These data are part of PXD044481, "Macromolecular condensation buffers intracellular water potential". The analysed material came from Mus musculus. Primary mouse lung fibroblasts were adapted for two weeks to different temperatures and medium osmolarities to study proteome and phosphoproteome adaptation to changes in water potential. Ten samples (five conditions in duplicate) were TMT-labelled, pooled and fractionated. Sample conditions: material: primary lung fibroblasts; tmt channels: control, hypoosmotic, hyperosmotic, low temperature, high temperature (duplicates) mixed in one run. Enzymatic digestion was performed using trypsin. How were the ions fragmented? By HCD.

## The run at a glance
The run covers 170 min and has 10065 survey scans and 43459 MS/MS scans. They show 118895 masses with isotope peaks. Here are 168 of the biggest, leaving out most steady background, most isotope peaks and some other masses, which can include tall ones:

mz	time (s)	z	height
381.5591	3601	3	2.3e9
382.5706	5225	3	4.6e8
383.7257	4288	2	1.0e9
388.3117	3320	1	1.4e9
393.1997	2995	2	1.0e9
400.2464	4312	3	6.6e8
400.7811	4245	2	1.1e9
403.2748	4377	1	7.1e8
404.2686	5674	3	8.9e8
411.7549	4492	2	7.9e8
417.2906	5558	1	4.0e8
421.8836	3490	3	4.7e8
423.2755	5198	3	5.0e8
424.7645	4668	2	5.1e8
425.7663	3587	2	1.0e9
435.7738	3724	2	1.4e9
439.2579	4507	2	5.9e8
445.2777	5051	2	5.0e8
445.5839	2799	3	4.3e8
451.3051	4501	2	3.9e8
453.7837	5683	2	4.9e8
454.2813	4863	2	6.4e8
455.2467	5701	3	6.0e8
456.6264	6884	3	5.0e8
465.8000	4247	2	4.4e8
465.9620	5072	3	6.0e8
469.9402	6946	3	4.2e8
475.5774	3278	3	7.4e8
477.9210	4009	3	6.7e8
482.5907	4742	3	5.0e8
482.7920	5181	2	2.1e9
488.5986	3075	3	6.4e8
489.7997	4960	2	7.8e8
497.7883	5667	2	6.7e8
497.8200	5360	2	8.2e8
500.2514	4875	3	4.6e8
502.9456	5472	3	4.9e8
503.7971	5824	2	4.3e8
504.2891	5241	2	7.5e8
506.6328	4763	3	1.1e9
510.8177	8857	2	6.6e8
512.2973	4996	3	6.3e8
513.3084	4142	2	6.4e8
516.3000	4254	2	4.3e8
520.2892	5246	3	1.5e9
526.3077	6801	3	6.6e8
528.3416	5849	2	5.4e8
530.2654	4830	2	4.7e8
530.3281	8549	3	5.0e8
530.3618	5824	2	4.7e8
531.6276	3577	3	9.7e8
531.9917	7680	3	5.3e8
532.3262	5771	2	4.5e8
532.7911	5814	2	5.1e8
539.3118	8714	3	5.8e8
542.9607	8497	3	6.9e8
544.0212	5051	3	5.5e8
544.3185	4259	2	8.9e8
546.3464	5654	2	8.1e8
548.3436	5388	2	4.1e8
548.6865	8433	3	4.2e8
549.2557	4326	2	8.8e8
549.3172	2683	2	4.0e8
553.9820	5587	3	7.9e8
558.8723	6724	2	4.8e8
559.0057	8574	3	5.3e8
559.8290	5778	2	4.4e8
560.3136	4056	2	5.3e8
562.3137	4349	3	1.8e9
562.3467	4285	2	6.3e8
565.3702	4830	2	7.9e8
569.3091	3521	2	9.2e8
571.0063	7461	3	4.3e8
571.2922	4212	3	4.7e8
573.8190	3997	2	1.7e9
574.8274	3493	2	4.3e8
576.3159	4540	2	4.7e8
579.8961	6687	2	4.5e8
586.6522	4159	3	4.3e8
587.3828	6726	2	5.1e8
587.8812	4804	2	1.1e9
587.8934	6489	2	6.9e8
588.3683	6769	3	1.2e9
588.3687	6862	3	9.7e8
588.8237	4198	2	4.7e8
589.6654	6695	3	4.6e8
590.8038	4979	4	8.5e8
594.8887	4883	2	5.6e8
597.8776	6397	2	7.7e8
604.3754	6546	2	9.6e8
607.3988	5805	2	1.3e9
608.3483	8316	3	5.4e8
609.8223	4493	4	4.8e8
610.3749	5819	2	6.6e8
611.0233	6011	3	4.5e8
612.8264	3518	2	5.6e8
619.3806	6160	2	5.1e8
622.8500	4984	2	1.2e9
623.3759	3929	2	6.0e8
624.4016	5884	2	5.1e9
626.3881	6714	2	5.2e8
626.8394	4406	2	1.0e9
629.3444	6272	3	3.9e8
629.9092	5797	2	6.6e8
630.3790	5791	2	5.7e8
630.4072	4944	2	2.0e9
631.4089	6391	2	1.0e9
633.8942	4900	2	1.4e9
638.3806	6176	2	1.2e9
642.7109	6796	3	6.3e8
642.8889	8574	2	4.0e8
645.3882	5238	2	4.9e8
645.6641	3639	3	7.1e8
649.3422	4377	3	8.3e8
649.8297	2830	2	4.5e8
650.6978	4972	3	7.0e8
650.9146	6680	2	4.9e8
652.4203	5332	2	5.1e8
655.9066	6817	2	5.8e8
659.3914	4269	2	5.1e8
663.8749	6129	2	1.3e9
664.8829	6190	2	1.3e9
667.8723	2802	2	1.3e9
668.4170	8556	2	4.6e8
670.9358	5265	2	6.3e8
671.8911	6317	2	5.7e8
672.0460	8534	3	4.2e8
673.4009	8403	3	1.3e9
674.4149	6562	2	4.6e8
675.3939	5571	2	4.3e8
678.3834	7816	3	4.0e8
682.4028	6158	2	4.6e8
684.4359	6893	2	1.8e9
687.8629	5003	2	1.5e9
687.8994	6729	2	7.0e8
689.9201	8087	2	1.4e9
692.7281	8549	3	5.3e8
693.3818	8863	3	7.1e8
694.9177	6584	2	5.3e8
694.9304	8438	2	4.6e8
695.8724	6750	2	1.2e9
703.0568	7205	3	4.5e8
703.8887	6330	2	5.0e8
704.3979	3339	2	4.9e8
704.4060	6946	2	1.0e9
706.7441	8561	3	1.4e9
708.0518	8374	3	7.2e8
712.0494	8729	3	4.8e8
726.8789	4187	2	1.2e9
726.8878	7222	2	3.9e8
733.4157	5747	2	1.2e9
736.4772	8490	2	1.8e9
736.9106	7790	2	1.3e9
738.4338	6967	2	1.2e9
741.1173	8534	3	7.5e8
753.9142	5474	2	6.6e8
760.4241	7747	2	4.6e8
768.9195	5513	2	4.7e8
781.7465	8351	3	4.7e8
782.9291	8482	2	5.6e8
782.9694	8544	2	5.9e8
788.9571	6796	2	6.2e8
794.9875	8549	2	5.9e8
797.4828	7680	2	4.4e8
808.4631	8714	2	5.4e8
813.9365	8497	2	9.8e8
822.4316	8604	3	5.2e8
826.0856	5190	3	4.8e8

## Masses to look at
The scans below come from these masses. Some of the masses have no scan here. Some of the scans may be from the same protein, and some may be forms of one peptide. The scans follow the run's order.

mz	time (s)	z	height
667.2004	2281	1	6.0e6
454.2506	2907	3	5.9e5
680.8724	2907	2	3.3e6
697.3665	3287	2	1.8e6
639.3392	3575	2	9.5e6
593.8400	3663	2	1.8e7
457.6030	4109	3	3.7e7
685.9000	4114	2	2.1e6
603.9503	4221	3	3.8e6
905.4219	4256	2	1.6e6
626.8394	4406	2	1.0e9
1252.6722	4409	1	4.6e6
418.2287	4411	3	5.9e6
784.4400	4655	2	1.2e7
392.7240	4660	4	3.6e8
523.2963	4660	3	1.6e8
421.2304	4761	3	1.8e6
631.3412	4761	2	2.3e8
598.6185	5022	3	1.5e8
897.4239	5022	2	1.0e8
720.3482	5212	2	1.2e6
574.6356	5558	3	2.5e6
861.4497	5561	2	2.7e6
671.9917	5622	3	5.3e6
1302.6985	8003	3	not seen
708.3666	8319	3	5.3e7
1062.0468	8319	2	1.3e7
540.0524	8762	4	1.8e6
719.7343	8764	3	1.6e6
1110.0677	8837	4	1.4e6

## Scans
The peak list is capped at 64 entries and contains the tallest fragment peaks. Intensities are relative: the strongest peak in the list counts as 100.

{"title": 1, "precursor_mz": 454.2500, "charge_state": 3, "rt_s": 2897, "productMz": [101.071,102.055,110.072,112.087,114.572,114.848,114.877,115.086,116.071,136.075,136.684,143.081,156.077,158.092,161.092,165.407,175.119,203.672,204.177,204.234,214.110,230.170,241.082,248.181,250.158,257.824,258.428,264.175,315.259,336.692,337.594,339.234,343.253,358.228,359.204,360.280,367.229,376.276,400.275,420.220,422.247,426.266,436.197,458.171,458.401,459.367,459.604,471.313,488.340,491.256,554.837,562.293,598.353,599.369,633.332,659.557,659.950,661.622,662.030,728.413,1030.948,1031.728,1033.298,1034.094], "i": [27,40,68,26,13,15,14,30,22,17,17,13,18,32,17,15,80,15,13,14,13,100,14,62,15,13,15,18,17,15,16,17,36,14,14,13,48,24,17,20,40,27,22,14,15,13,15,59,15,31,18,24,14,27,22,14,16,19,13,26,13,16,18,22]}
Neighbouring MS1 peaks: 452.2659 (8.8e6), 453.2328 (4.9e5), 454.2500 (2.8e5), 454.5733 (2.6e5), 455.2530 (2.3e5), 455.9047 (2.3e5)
Ion assignments:
ion	m/z
immonium Q	101.071
immonium E	102.055
immonium R-NH3	112.087
y1-NH3	158.092
y1	175.119
whole tag	230.170
a1	315.259
b1	343.253
y4	420.220
b2	471.313
y5	491.256
y6	562.293
b3	599.369
y7	633.332
b4	728.413
Top hit: [+229.1629]-LQQEAAATGSR
Assignment confidence: 0.99
Source protein: Adenylosuccinate synthetase isozyme 1 (Adss1, P28650)

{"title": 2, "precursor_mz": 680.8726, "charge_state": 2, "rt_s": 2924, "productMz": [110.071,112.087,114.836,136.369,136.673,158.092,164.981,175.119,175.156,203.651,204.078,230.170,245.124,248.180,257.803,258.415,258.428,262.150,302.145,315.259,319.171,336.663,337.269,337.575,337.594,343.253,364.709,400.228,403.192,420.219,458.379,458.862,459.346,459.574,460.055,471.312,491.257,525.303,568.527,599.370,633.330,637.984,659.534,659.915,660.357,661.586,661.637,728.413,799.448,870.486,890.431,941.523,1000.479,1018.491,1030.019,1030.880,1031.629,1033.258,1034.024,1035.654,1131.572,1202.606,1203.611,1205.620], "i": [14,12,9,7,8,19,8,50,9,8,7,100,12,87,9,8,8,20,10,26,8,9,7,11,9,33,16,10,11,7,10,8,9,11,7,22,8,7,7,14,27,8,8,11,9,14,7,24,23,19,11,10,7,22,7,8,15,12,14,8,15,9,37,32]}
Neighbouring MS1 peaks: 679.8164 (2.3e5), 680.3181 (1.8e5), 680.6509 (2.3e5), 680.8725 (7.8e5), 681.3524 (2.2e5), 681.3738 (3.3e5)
Same neutral mass as scan 1, in a different charge state and at about the same time. Shared peaks include that scan's b1, b2, b3, b4, y1, y4, y5 and y7.
Ion assignments:
ion	m/z
immonium R-NH3	112.087
y1-NH3	158.092
y1	175.119
whole tag	230.170
y2-NH3	245.124
y2	262.150
y3-NH3	302.145
a1	315.259
y3	319.171
b1	343.253
y4-NH3	403.192
y4	420.219
b2	471.312
y5	491.257
b3	599.370
y7	633.330
b4	728.413
b5	799.448
b6	870.486
y9	890.431
b7	941.523
y10-H2O	1000.479
y10	1018.491
Top hit: [+229.1629]-LQQEAAATGSR
Assignment confidence: 0.99
Source protein: Adenylosuccinate synthetase isozyme 1 (Adss1, P28650)

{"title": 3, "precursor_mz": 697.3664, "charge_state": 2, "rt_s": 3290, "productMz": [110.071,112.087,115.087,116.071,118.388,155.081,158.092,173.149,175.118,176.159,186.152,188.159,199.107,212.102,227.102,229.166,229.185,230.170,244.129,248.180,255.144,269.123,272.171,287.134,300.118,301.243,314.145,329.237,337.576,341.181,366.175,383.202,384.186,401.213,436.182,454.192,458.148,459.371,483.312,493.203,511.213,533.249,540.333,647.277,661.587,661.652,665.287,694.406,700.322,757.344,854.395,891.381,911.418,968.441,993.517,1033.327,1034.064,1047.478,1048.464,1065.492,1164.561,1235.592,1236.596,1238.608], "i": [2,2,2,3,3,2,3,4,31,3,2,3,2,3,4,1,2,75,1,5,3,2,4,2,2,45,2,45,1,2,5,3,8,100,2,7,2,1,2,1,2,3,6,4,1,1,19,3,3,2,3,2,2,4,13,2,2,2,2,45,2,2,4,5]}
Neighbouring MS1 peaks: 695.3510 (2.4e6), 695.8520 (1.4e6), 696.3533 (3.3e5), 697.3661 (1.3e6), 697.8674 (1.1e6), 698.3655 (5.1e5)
Ion assignments:
ion	m/z
immonium R-NH3	112.087
int(PG)	155.081
y1-NH3	158.092
y1	175.118
int(PE-CO)	199.107
int(PGG)	212.102
int(PE)	227.102
whole tag	230.170
int(GGPG)	269.123
y2-NH3	287.134
int(PSD)	300.118
a1	301.243
b1	329.237
int(PGGPG)	366.175
y3-H2O	383.202
y3-NH3	384.186
y3	401.213
int(PGPSD)	454.192
b3	483.312
y11^2	533.249
b4	540.333
b6	694.406
y6	700.322
y7	757.344
y8	854.395
y9	911.418
y10	968.441
b9	993.517
y11-H2O	1047.478
y11-NH3	1048.464
y11	1065.492
Top hit: [+229.1629]-VPGGPGPSDPER
Assignment confidence: 0.99
Source protein: FYVE, RhoGEF and PH domain-containing protein 1 (Fgd1, P52734)

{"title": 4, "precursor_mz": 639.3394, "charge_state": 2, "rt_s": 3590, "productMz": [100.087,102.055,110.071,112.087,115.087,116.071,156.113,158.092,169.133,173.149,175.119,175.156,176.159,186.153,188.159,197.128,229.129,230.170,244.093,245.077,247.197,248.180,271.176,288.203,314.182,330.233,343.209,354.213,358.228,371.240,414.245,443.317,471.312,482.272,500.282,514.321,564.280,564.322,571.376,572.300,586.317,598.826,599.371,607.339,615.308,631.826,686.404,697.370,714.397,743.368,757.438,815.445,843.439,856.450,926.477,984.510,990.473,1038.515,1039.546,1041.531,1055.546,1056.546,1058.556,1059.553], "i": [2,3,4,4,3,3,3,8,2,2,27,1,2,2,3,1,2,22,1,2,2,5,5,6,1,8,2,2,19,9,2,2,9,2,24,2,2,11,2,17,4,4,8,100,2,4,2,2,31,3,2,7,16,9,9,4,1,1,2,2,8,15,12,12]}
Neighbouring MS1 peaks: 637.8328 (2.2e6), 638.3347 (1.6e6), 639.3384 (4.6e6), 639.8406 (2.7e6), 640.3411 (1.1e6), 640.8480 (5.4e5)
Ion assignments:
ion	m/z
immonium E	102.055
immonium R-NH3	112.087
y1-NH3	158.092
y1	175.119
whole tag	230.170
y2-NH3	271.176
y2	288.203
a1	330.233
b1	358.228
y3-CH4SO	371.240
a2	443.317
b2	471.312
y4-CH4SO	500.282
y4	564.280
a3	571.376
b3	599.371
precursor-CH4SO^2	607.339
y5-CH4SO	615.308
a4	686.404
b4-NH3	697.370
b4	714.397
y6-CH4SO	743.368
a5	815.445
b5	843.439
y7-CH4SO	856.450
b6-CH4SO	926.477
b6	990.473
Top hit: [+229.1629]-QLQDEM[+15.9949]LR
Assignment confidence: 0.99
Source protein: Prelamin-A/C (Lmna, P48678)

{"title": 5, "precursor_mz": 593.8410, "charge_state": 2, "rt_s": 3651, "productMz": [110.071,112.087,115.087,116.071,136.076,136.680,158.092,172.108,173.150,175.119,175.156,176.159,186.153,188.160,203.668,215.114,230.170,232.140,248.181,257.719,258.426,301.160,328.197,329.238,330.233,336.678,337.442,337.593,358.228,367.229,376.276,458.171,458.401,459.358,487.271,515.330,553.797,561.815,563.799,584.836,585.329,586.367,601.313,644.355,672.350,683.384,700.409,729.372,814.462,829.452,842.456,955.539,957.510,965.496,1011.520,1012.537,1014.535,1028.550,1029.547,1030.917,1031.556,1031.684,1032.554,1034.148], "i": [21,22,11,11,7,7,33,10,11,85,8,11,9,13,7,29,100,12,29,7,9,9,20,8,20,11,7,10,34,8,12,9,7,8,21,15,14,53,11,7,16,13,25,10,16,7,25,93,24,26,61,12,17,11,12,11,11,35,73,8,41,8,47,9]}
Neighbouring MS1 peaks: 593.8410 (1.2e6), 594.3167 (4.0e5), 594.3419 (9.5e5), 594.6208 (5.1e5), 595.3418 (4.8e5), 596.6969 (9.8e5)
Ion assignments:
ion	m/z
immonium R-NH3	112.087
y1-NH3	158.092
y1	175.119
y2-NH3	215.114
whole tag	230.170
y2	232.140
y3-NH3	328.197
a1	330.233
b1	358.228
b2	487.271
y5	515.330
precursor-H2O^2	584.836
precursor-NH3^2	585.329
y6	586.367
b3	601.313
a4	644.355
b4	672.350
y7-NH3	683.384
y7	700.409
b5	729.372
a6	814.462
y8	829.452
b6	842.456
b7	955.539
Top hit: [+229.1629]-QENAGLLGR
Assignment confidence: 0.99
Source protein: Coiled-coil domain-containing protein 22 (Ccdc22, Q9JIG7)

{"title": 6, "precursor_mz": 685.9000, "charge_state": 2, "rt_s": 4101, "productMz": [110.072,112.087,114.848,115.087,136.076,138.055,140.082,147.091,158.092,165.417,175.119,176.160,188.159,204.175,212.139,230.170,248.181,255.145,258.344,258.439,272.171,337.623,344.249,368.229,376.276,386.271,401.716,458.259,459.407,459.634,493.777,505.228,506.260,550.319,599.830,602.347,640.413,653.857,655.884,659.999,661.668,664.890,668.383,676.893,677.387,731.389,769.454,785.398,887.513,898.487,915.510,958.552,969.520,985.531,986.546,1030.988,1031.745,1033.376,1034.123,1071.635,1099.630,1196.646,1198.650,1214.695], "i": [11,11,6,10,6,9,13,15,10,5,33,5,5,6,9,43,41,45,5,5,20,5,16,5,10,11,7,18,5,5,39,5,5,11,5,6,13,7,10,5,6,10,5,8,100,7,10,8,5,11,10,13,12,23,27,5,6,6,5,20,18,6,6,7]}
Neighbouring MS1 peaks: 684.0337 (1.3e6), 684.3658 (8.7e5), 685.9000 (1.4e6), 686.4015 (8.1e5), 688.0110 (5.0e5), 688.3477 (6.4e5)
Ion assignments:
ion	m/z
immonium R-NH3	112.087
y1-NH3	158.092
y1	175.119
whole tag	230.170
y2-NH3	255.145
y2	272.171
y3-NH3	368.229
b1	386.271
b5^2	401.716
b6^2	458.259
b7^2	493.777
b8^2	550.319
b3	602.347
y6	640.413
precursor-H2O^2	676.893
precursor-NH3^2	677.387
b4	731.389
y7	769.454
b5-NH3	785.398
a6	887.513
b6	915.510
a7	958.552
b7-NH3	969.520
y9	985.531
b7	986.546
a8	1071.635
b8	1099.630
Top hit: [+229.1629]-RSEEALALPR
Assignment confidence: 0.99
Source protein: Bifunctional epoxide hydrolase 2 (Ephx2, P34914)

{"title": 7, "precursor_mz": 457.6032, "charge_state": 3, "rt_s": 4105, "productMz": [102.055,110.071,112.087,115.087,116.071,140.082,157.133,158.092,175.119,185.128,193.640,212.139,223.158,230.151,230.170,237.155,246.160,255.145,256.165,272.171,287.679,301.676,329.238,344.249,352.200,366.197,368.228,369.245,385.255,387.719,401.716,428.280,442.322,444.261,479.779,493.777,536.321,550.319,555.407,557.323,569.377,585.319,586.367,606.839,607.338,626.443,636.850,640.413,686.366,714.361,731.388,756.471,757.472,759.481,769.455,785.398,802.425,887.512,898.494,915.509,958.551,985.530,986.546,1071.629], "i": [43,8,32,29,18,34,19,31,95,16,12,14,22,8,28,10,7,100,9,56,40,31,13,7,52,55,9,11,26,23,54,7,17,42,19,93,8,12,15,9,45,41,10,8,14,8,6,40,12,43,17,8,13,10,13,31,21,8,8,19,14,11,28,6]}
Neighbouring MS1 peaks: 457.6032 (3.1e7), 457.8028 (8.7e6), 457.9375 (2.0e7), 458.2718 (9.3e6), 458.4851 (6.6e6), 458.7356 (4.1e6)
The same neutral mass as scan 6, in a different charge state and at about the same time. Recurring here: that scan's b7, b7^2, b8^2, y1, y2, y6, y7 and y9.
Ion assignments:
ion	m/z
immonium E	102.055
immonium R-NH3	112.087
int(AL-CO)	157.133
y1-NH3	158.092
y1	175.119
int(AL)	185.128
b1^2	193.640
whole tag	230.170
b2^2	237.155
y2-NH3	255.145
int(ALA)	256.165
y2	272.171
b3^2	301.676
b4^2	366.197
y3-NH3	368.228
y3	385.255
b5^2	401.716
b7^2	493.777
b8^2	550.319
y5	569.377
b3-NH3	585.319
y6	640.413
b4-NH3	714.361
b4	731.388
y7	769.455
b5-NH3	785.398
b5	802.425
a6	887.512
y8	898.494
b6	915.509
a7	958.551
y9	985.530
b7	986.546
Top hit: [+229.1629]-RSEEALALPR
Assignment confidence: 0.99
Source protein: Bifunctional epoxide hydrolase 2 (Ephx2, P34914)

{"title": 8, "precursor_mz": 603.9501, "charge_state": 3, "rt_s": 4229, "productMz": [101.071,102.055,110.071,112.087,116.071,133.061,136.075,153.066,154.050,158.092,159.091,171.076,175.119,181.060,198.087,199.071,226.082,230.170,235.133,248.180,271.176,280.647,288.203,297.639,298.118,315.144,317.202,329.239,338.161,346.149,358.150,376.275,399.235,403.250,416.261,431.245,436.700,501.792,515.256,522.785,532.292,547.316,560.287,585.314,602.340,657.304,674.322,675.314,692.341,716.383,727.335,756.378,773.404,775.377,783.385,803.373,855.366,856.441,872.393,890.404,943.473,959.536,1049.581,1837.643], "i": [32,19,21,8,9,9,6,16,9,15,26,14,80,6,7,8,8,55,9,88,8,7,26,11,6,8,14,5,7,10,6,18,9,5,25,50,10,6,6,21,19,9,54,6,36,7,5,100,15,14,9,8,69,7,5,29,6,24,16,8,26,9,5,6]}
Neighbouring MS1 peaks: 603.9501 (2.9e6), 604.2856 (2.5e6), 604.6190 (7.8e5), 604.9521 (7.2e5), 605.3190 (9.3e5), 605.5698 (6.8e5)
Ion assignments:
ion	m/z
immonium Q	101.071
immonium E	102.055
immonium R-NH3	112.087
y1-NH3	158.092
immonium W	159.091
y1	175.119
whole tag	230.170
y2-NH3	271.176
y2	288.203
int(WQ)	315.144
b1	317.202
int(GNW)	358.150
y3-NH3	399.235
a2	403.250
y3	416.261
b2	431.245
a3	532.292
b3	560.287
y4-NH3	585.314
y4	602.340
b4-H2O	657.304
b4	675.314
y5	716.383
y6-NH3	756.378
y6	773.404
a5	775.377
b5	803.373
y7-CH4SO	856.441
b6-H2O	872.393
b6	890.404
y8-CH4SO	943.473
Top hit: [+229.1629]-SNEDQSM[+15.9949]GNWQIR
Assignment confidence: 0.99
Source protein: Prelamin-A/C (Lmna, P48678)

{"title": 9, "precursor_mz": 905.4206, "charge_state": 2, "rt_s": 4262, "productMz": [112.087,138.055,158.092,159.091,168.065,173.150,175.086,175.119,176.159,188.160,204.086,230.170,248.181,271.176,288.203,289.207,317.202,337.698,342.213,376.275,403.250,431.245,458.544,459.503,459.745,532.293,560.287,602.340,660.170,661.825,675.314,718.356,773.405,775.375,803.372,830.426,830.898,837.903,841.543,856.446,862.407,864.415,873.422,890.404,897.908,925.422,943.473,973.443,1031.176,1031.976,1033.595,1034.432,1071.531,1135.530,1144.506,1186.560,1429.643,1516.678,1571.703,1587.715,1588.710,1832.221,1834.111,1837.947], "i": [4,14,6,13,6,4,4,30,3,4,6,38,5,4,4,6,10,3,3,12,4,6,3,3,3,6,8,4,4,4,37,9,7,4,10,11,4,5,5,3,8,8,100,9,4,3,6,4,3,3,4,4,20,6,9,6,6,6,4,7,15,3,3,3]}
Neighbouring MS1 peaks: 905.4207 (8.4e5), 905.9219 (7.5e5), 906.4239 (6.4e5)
Same neutral mass as scan 8, in a different charge state. Recurring here: that scan's b3, b4, b5, b6, y1, y2, y4 and y6.
Ion assignments:
ion	m/z
immonium R-NH3	112.087
y1-NH3	158.092
immonium W	159.091
y1	175.119
whole tag	230.170
y2-NH3	271.176
y2	288.203
a1	289.207
b1	317.202
a2	403.250
b2	431.245
a3	532.293
b3	560.287
y4	602.340
b4	675.314
y6	773.405
a5	775.375
b5	803.372
y7-CH4SO	856.446
a6	862.407
precursor-CH4SO^2	873.422
b6	890.404
y8-CH4SO	943.473
b7-CH4SO	973.443
y9-CH4SO	1071.531
y9	1135.530
b9-CH4SO	1144.506
y10-CH4SO	1186.560
y12-CH4SO	1429.643
Top hit: [+229.1629]-SNEDQSM[+15.9949]GNWQIR
Assignment confidence: 0.99
Source protein: Prelamin-A/C (Lmna, P48678)

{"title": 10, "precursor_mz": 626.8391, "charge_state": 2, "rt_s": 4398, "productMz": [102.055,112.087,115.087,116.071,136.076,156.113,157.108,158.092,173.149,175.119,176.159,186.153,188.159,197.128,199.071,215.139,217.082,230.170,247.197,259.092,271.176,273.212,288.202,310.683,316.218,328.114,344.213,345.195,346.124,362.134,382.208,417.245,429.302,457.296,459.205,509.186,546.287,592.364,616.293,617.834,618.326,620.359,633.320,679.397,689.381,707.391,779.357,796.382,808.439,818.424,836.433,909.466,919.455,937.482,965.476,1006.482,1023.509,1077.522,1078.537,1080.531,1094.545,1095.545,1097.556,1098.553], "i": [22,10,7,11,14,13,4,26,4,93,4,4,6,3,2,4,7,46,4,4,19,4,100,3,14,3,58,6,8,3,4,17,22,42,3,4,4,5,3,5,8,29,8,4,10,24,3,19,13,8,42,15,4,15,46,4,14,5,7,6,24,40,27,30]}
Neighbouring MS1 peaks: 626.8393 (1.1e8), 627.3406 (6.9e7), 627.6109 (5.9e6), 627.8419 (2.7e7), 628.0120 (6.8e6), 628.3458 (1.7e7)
Ion assignments:
ion	m/z
immonium E	102.055
immonium R-NH3	112.087
immonium Y	136.076
y1-H2O	157.108
y1-NH3	158.092
y1	175.119
int(SE-H2O)	199.071
int(SE)	217.082
whole tag	230.170
int(EE)	259.092
y2-NH3	271.176
y2	288.202
a1	316.218
int(SEE-H2O)	328.114
b1	344.213
int(SEE)	346.124
y3	417.245
a2	429.302
b2	457.296
int(SEEL)	459.205
int(YSEE)	509.186
y4	546.287
a3	592.364
y5-NH3	616.293
precursor-H2O^2	617.834
precursor-NH3^2	618.326
b3	620.359
y5	633.320
a4	679.397
b4-H2O	689.381
b4	707.391
y6-NH3	779.357
y6	796.382
a5	808.439
b5-H2O	818.424
b5	836.433
y7	909.466
a6	937.482
b6	965.476
Top hit: [+229.1629]-NIYSEELR
Assignment confidence: 0.99
Source protein: Prelamin-A/C (Lmna, P48678)

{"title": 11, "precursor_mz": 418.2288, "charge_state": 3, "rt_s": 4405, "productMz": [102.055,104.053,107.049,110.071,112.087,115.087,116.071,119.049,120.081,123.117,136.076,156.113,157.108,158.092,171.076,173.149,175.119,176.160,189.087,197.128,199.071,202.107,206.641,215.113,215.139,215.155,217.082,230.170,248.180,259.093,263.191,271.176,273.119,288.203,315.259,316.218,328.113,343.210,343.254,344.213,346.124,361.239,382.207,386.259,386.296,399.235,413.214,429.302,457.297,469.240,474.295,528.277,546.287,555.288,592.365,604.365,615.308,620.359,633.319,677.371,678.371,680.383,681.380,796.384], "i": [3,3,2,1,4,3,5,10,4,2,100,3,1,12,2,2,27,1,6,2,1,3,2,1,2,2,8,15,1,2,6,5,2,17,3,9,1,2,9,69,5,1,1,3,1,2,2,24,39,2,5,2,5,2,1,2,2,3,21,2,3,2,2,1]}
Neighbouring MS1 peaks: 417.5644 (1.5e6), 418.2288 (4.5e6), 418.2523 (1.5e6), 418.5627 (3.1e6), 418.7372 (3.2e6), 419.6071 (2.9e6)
Same neutral mass as scan 10, in a different charge state and at about the same time. Shared peaks include scan 10's b1, b2, b3, y1, y2, y4, y5 and y6.
Ion assignments:
ion	m/z
immonium E	102.055
immonium R-NH3	112.087
immonium Y	136.076
y1-H2O	157.108
y1-NH3	158.092
y1	175.119
int(SE-CO)	189.087
int(SE-H2O)	199.071
int(SE)	217.082
whole tag	230.170
int(EE)	259.093
y2-NH3	271.176
y2	288.203
a1	316.218
int(SEE-H2O)	328.113
b1	344.213
int(SEE)	346.124
y3-H2O	399.235
a2	429.302
b2	457.297
y4-H2O	528.277
y4	546.287
a3	592.365
y5-H2O	615.308
b3	620.359
y5	633.319
y6	796.384
Top hit: [+229.1629]-NIYSEELR
Assignment confidence: 0.99
Source protein: Prelamin-A/C (Lmna, P48678)

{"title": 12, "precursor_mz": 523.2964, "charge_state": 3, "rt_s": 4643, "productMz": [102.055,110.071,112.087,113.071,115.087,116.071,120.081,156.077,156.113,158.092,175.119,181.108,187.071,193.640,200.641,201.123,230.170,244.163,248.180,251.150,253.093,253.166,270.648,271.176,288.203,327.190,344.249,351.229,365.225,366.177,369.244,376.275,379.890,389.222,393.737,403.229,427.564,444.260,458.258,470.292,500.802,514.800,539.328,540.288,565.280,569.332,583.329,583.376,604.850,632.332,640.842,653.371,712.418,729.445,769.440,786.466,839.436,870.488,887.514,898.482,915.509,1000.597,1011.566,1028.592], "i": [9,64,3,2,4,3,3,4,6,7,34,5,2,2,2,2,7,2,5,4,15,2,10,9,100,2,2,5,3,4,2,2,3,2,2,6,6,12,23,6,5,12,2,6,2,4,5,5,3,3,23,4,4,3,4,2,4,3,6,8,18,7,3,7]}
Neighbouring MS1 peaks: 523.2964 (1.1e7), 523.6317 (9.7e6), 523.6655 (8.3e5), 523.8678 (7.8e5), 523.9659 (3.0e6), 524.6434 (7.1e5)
Ion assignments:
ion	m/z
immonium E	102.055
immonium H	110.071
immonium R-NH3	112.087
y1-NH3	158.092
y1	175.119
int(EG)	187.071
b1^2	193.640
whole tag	230.170
b2^2	244.163
int(LH)	251.150
int(HD)	253.093
y4^2	270.648
y2-NH3	271.176
y2	288.203
y5^2	327.190
b4^2	365.225
int(LHD)	366.177
b5^2	393.737
y3	403.229
b6^2	458.258
b2-NH3	470.292
b7^2	514.800
y4	540.288
b8^2	583.329
b3-NH3	583.376
b9-NH3^2	632.332
b9^2	640.842
y5	653.371
b4-NH3	712.418
b4	729.445
b5-NH3	769.440
b5	786.466
y7	839.436
a6	887.514
b6-NH3	898.482
b6	915.509
a7	1000.597
b7-NH3	1011.566
b7	1028.592
Top hit: [+229.1629]-RTLEGELHDLR
Assignment confidence: 0.99
Source protein: Prelamin-A/C (Lmna, P48678)

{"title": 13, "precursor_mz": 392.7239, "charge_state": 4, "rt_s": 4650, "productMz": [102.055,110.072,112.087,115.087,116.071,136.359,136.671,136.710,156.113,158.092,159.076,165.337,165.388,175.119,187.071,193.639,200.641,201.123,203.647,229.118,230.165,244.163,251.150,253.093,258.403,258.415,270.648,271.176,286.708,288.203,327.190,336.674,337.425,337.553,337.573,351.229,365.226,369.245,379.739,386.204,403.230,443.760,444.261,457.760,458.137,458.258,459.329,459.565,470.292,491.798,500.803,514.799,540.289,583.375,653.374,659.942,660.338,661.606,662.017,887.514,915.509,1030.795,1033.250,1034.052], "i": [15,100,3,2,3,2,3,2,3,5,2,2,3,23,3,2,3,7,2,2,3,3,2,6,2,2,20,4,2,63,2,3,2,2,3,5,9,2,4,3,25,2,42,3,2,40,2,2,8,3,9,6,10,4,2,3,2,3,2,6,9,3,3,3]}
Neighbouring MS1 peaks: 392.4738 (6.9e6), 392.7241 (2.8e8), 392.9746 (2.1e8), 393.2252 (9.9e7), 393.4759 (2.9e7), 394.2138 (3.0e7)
The same neutral mass as scan 12, in a different charge state and at about the same time. Recurring here: that scan's b7^2, y1, y2, y3, y4, y4^2, y5 and y5^2.
Ion assignments:
ion	m/z
immonium E	102.055
immonium H	110.072
immonium R-NH3	112.087
y1-NH3	158.092
int(EG-CO)	159.076
y1	175.119
int(EG)	187.071
b1^2	193.639
int(DL-CO)	201.123
int(DL)	229.118
b2^2	244.163
int(LH)	251.150
int(HD)	253.093
y4^2	270.648
y2-NH3	271.176
y2	288.203
y5^2	327.190
b4^2	365.226
y3-NH3	386.204
y3	403.230
b6^2	458.258
b2-NH3	470.292
b7^2	514.799
y4	540.289
b3-NH3	583.375
y5	653.374
a6	887.514
b6	915.509
Top hit: [+229.1629]-RTLEGELHDLR
Assignment confidence: 0.99
Source protein: Prelamin-A/C (Lmna, P48678)

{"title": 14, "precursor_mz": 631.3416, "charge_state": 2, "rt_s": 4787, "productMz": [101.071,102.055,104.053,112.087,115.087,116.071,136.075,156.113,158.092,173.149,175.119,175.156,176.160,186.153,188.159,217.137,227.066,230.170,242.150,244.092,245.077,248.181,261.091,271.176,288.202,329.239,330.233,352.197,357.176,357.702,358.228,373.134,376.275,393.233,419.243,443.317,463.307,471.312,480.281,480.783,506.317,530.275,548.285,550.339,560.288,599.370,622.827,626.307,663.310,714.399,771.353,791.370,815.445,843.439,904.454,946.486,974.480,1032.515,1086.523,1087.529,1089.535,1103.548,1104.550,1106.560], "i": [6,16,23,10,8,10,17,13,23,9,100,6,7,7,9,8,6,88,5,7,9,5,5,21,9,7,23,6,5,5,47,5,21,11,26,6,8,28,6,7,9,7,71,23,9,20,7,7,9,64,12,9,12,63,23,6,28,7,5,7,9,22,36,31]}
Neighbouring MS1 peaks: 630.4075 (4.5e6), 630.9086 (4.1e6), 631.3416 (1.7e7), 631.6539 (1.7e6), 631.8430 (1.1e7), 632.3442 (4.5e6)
Compared with scan 4, this peptide measures about 16.00 Da lighter. The peaks in common include scan 4's b1, b2, b3, b4, b5, y1 and y2. Moved by the same mass: that scan's b6 to 974.480, y4 to 548.285.
Ion assignments:
ion	m/z
immonium Q	101.071
immonium E	102.055
immonium M	104.053
immonium R-NH3	112.087
y1-NH3	158.092
y1	175.119
int(DE-H2O)	227.066
whole tag	230.170
int(LQ)	242.150
int(QD)	244.092
int(DE)	245.077
int(EM)	261.091
y2-NH3	271.176
y2	288.202
a1	330.233
int(LQD)	357.176
b1	358.228
int(QDE)	373.134
y3	419.243
a2	443.317
b2	471.312
y4-H2O	530.275
y4	548.285
b3	599.370
precursor-NH3^2	622.827
y5	663.310
b4	714.399
y6	791.370
a5	815.445
b5	843.439
y7	904.454
a6	946.486
b6	974.480
Top hit: [+229.1629]-QLQDEMLR
Assignment confidence: 0.99
Source protein: Prelamin-A/C (Lmna, P48678)

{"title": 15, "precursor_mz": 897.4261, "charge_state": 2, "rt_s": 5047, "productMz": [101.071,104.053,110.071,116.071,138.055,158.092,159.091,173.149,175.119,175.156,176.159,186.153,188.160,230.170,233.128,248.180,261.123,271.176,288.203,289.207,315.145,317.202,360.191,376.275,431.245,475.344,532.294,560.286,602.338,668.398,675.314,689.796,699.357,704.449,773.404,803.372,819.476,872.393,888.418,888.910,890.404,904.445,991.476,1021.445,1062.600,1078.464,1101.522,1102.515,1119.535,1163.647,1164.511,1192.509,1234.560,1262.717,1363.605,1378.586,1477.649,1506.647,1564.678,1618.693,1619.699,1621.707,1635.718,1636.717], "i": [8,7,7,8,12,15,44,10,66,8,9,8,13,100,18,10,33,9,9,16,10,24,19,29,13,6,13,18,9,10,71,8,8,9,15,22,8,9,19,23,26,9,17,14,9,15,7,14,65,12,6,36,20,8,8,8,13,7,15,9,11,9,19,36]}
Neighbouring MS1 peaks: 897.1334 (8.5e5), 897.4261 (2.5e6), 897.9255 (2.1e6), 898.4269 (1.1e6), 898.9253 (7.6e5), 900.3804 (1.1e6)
Relative to scan 9, this peptide measures about 15.99 Da lighter. The peaks in common include scan 9's b3, b4, b5, b6, y1, y2, y4 and y6. Shifted by that mass: scan 9's y9 to 1119.535.
Ion assignments:
ion	m/z
immonium Q	101.071
immonium M	104.053
y1-NH3	158.092
immonium W	159.091
y1	175.119
whole tag	230.170
y2-NH3	271.176
y2	288.203
a1	289.207
int(WQ)	315.145
b1	317.202
b2	431.245
a3	532.294
b3	560.286
y4	602.338
b4	675.314
y5-NH3	699.357
y6	773.404
b5	803.372
b6-H2O	872.393
precursor-H2O^2	888.418
precursor-NH3^2	888.910
b6	890.404
y7	904.445
y8	991.476
b7	1021.445
b8	1078.464
y9-H2O	1101.522
y9-NH3	1102.515
y9	1119.535
a9	1164.511
b9	1192.509
y10	1234.560
y11	1363.605
b10	1378.586
y12	1477.649
b11	1506.647
Top hit: [+229.1629]-SNEDQSMGNWQIR
Assignment confidence: 0.99
Source protein: Prelamin-A/C (Lmna, P48678)

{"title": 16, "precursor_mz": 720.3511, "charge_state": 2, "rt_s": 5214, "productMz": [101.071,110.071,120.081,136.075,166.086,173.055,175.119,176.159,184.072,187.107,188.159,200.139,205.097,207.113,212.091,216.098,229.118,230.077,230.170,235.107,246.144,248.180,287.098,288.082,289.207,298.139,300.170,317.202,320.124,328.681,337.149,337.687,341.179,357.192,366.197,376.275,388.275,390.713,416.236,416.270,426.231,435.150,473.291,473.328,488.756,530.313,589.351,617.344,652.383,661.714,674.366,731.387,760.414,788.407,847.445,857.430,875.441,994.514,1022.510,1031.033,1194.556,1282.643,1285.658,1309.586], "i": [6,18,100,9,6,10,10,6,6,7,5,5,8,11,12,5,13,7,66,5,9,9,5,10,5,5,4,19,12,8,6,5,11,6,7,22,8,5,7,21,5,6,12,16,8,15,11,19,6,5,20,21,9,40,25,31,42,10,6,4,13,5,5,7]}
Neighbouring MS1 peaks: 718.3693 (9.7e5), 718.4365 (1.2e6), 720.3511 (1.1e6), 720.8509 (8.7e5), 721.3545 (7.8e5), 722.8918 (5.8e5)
Ion assignments:
ion	m/z
immonium F	120.081
int(GD)	173.055
int(FG)	205.097
int(SF-CO)	207.113
y2-NH3	229.118
int(DN)	230.077
whole tag	230.170
int(SF)	235.107
y2	246.144
int(GDN)	287.098
a1	289.207
b1	317.202
int(FGD)	320.124
a2	388.275
b2	416.270
b3	473.291
b4	530.313
a5	589.351
b5	617.344
b6	674.366
b7	731.387
a8	760.414
b8	788.407
a9	847.445
b9-H2O	857.430
b9	875.441
a10	994.514
b10	1022.510
b12	1194.556
Top hit: [+229.1629]-SVGGSGGGSFGDNL
Assignment confidence: 0.99
Source protein: Prelamin-A/C (Lmna, P48678)

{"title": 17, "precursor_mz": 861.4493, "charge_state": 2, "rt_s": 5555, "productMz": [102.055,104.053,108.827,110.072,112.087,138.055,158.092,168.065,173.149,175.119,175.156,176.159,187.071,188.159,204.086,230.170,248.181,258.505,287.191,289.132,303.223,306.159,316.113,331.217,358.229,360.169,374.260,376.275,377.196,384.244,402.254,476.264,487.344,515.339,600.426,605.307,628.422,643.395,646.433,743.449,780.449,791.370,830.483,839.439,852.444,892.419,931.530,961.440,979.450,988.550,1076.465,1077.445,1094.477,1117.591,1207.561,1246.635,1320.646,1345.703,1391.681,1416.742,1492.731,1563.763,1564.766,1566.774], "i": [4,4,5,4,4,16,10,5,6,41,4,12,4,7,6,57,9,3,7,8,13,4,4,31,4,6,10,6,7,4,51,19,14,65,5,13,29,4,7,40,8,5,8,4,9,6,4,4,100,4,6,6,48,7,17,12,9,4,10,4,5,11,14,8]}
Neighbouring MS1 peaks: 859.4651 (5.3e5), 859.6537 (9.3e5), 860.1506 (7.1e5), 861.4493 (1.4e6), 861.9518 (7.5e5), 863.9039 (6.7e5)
Ion assignments:
ion	m/z
immonium E	102.055
immonium M	104.053
immonium R-NH3	112.087
y1-NH3	158.092
y1	175.119
int(GE)	187.071
whole tag	230.170
y2-NH3	289.132
a1	303.223
y2	306.159
int(GEE)	316.113
b1	331.217
y3-NH3	360.169
a2	374.260
y3	377.196
b2-H2O	384.244
b2	402.254
y4	476.264
a3	487.344
b3	515.339
a4	600.426
y5	605.307
b4	628.422
b5	743.449
y7	791.370
b6	830.483
precursor-H2O^2	852.444
y8	892.419
b7	931.530
y9-H2O	961.440
y9	979.450
b8	988.550
y10-H2O	1076.465
y10-NH3	1077.445
y10	1094.477
b9	1117.591
y11	1207.561
b10	1246.635
y12	1320.646
b11	1345.703
y13	1391.681
b12	1416.742
Top hit: [+229.1629]-TALIN[+0.9840]STGEEVAMR
Assignment confidence: 0.99
Source protein: Prelamin-A/C (Lmna, P48678)

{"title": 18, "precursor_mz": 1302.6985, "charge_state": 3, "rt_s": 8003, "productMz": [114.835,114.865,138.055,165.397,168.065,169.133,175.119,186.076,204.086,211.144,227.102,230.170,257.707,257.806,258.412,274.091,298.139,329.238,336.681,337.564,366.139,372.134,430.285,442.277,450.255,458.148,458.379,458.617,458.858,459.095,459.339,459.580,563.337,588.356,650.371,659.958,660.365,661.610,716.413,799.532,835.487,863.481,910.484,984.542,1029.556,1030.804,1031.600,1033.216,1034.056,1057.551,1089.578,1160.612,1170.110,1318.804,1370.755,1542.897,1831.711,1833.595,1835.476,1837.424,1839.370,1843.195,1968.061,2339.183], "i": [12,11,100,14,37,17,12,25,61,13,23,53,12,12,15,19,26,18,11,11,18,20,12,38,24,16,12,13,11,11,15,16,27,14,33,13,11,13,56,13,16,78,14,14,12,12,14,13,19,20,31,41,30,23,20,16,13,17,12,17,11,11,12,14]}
Ion assignments:
ion	m/z
y1	175.119
whole tag	230.170
int(PEA)	298.139
b1	329.238
int(PC[+57.0215]N)	372.134
b2	430.285
y4	442.277
b4	588.356
b5	716.413
y5	799.532
a6	835.487
b6	863.481
y16^2	984.542
b8	1089.578
b9	1160.612
y19^2	1170.110
y10	1318.804
b11	1370.755
y12	1542.897
Top hit: [+229.1629]-VTGTQFPEAPLPVPC[+57.0215]NPNDVSHGYVTVK[+229.1629]PGIR picked at isotope +1
Assignment confidence: 0.90
Source protein: Bifunctional epoxide hydrolase 2 (Ephx2, P34914)

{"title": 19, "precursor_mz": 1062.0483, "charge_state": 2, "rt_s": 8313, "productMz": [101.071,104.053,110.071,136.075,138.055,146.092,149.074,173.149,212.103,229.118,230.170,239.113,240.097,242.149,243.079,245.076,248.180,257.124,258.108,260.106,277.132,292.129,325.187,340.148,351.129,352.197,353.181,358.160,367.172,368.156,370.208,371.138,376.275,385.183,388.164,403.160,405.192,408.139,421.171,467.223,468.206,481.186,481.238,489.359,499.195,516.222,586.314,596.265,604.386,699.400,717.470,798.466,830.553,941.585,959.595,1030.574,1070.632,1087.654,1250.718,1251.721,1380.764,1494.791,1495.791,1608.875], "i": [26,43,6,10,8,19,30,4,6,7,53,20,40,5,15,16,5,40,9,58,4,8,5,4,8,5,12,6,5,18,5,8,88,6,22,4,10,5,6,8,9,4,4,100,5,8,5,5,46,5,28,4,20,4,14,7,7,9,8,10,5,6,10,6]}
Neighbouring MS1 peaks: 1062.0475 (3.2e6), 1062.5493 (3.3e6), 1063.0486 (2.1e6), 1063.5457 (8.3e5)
Ion assignments:
ion	m/z
immonium Q	101.071
immonium M	104.053
immonium Y	136.075
int(LD)	229.118
whole tag	230.170
int(QE-H2O)	240.097
int(QL)	242.149
b2-NH3	243.079
int(DE)	245.076
int(QQ)	257.124
int(QE)	258.108
b2	260.106
int(YQ)	292.129
int(LDE-H2O)	340.148
int(LDE)	358.160
int(QQL)	370.208
b3-NH3	371.138
y1	376.275
int(QQQ)	385.183
b3	388.164
int(EYQ-H2O)	403.160
int(DEY)	408.139
int(EYQ)	421.171
y2	489.359
b4-NH3	499.195
b4	516.222
y3	604.386
y4	717.470
y5	830.553
y6-H2O	941.585
y6	959.595
y7-NH3	1070.632
y7	1087.654
y8	1250.718
y8 iso1	1251.721
y10	1494.791
y10 iso1	1495.791
Top hit: MQQQLDEYQELLDIK[+229.1629]
Assignment confidence: 0.99
Source protein: Prelamin-A/C (Lmna, P48678)

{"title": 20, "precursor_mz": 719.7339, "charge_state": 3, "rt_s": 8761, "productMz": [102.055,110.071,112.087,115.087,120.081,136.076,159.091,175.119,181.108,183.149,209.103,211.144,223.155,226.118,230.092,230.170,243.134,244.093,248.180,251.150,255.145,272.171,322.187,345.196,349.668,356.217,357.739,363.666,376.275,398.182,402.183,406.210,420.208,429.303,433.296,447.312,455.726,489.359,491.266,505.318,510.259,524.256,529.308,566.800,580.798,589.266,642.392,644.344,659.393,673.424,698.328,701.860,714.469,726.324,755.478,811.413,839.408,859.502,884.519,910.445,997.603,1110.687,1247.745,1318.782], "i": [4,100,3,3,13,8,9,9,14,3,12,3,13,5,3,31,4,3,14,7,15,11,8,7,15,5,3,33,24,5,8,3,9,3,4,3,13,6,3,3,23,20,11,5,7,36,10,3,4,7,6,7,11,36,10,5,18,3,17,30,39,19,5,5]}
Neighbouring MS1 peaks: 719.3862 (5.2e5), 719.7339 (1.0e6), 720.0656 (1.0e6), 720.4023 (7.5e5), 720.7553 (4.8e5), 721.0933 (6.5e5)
Ion assignments:
ion	m/z
immonium E	102.055
immonium H	110.071
immonium R-NH3	112.087
y1	175.119
int(AH-CO)	181.108
int(IP-CO)	183.149
int(AH)	209.103
int(IP)	211.144
int(HI-CO)	223.155
whole tag	230.170
int(IE)	243.134
int(HI)	251.150
y2-NH3	255.145
y2	272.171
int(HIA)	322.187
b1	345.196
int(IIE)	356.217
b4^2	363.666
b5^2	420.208
b6^2	455.726
b7^2	524.256
y5	529.308
b8^2	580.798
b3	589.266
y6	642.392
a4	698.328
b10^2	701.860
b4	726.324
y7	755.478
a5	811.413
b5	839.408
y8	884.519
b6	910.445
y9	997.603
y10	1110.687
y11	1247.745
y12	1318.782
Top hit: [+229.1629]-DEDHIAHIIELLGSIPR
Assignment confidence: 0.99
Source protein: SRSF protein kinase 2 (Srpk2, O54781)

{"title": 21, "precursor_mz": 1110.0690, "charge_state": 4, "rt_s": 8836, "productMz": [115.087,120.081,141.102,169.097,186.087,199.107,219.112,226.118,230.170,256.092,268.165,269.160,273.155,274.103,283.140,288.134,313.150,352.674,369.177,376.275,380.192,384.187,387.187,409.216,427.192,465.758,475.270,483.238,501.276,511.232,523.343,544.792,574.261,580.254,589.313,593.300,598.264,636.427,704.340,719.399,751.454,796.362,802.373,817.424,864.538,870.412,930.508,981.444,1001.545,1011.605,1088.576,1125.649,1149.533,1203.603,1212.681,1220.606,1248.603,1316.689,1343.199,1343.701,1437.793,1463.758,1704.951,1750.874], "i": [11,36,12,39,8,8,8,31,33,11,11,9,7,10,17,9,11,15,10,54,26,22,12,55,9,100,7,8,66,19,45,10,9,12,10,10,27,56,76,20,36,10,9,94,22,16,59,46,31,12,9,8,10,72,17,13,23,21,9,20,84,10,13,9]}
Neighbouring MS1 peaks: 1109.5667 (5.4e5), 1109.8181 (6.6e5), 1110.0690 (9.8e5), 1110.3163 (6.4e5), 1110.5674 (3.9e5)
Ion assignments:
ion	m/z
immonium F	120.081
int(PA-CO)	141.102
int(PA)	169.097
int(AN)	186.087
int(PT)	199.107
int(FA)	219.112
int(QP)	226.118
whole tag	230.170
int(ASD-H2O)	256.092
int(PAV)	268.165
int(ASD)	274.103
int(PGQ)	283.140
int(PQS)	313.150
y1	376.275
int(PPGQ)	380.192
int(PTGQ)	384.187
int(LASD)	387.187
int(PQSN)	427.192
b3	475.270
int(PPGQM)	511.232
y2	523.343
int(PQSNF)	574.261
b4	589.313
int(PPGQMS)	598.264
y3	636.427
b5	704.340
y10^2	719.399
y4	751.454
b6	817.424
y5	864.538
b7	930.508
b8	1001.545
y6	1011.605
b9	1088.576
y7	1125.649
b10	1203.603
y8	1212.681
b11	1316.689
y23^2	1343.199
y23^2 iso1	1343.701
y10	1437.793
b12	1463.758
y13	1704.951
b15	1750.874
Top hit: [+229.1629]-SSANDLLASDIFASEPPGQMSPTGQPAVPQSNFLDLFK[+229.1629] picked at isotope +2
Assignment confidence: 0.95
Source protein: Disabled homolog 2 (Dab2, P98078)

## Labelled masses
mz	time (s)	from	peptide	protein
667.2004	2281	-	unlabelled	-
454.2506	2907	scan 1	[+229.1629]-LQQEAAATGSR	Adss1
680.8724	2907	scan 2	[+229.1629]-LQQEAAATGSR	Adss1
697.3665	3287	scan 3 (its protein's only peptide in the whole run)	[+229.1629]-VPGGPGPSDPER	Fgd1 (rests on one peptide)
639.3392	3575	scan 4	[+229.1629]-QLQDEM[+15.9949]LR	Lmna
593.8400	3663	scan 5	[+229.1629]-QENAGLLGR	Ccdc22
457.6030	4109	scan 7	[+229.1629]-RSEEALALPR	Ephx2
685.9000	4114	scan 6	[+229.1629]-RSEEALALPR	Ephx2
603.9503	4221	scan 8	[+229.1629]-SNEDQSM[+15.9949]GNWQIR	Lmna
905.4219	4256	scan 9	[+229.1629]-SNEDQSM[+15.9949]GNWQIR	Lmna
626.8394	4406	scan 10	[+229.1629]-NIYSEELR	Lmna
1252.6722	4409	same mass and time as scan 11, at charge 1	[+229.1629]-NIYSEELR	Lmna
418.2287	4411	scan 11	[+229.1629]-NIYSEELR	Lmna
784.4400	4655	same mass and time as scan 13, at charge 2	[+229.1629]-RTLEGELHDLR	Lmna
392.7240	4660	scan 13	[+229.1629]-RTLEGELHDLR	Lmna
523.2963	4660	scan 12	[+229.1629]-RTLEGELHDLR	Lmna
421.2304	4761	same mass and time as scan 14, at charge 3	[+229.1629]-QLQDEMLR	Lmna
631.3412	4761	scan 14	[+229.1629]-QLQDEMLR	Lmna
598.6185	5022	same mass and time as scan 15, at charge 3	[+229.1629]-SNEDQSMGNWQIR	Lmna
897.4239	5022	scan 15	[+229.1629]-SNEDQSMGNWQIR	Lmna
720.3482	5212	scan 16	[+229.1629]-SVGGSGGGSFGDNL	Lmna
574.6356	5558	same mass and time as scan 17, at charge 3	[+229.1629]-TALIN[+0.9840]STGEEVAMR	Lmna
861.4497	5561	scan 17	[+229.1629]-TALIN[+0.9840]STGEEVAMR	Lmna
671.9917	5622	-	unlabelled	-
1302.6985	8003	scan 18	[+229.1629]-VTGTQFPEAPLPVPC[+57.0215]NPNDVSHGYVTVK[+229.1629]PGIR picked at isotope +1	Ephx2
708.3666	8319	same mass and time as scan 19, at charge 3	MQQQLDEYQELLDIK[+229.1629]	Lmna
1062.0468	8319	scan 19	MQQQLDEYQELLDIK[+229.1629]	Lmna
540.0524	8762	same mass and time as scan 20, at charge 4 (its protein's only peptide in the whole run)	[+229.1629]-DEDHIAHIIELLGSIPR	Srpk2 (rests on one peptide)
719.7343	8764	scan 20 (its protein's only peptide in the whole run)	[+229.1629]-DEDHIAHIIELLGSIPR	Srpk2 (rests on one peptide)
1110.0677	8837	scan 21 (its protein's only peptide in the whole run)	[+229.1629]-SSANDLLASDIFASEPPGQMSPTGQPAVPQSNFLDLFK[+229.1629] picked at isotope +2	Dab2 (rests on one peptide)

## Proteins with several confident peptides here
- Scans 4, 8, 9, 10, 11, 12, 13, 14, 15, 16, 17 and 19: 7 peptides of Prelamin-A/C (Lmna, P48678). These scans cover residues 156-166, 182-189, 209-216, 352-366, 458-470, 528-541 and 629-642 of its 665 residues.
- Scans 6, 7 and 18: 2 peptides of Bifunctional epoxide hydrolase 2 (Ephx2, P34914). These scans cover residues 25-34 and 216-247 of its 554 residues.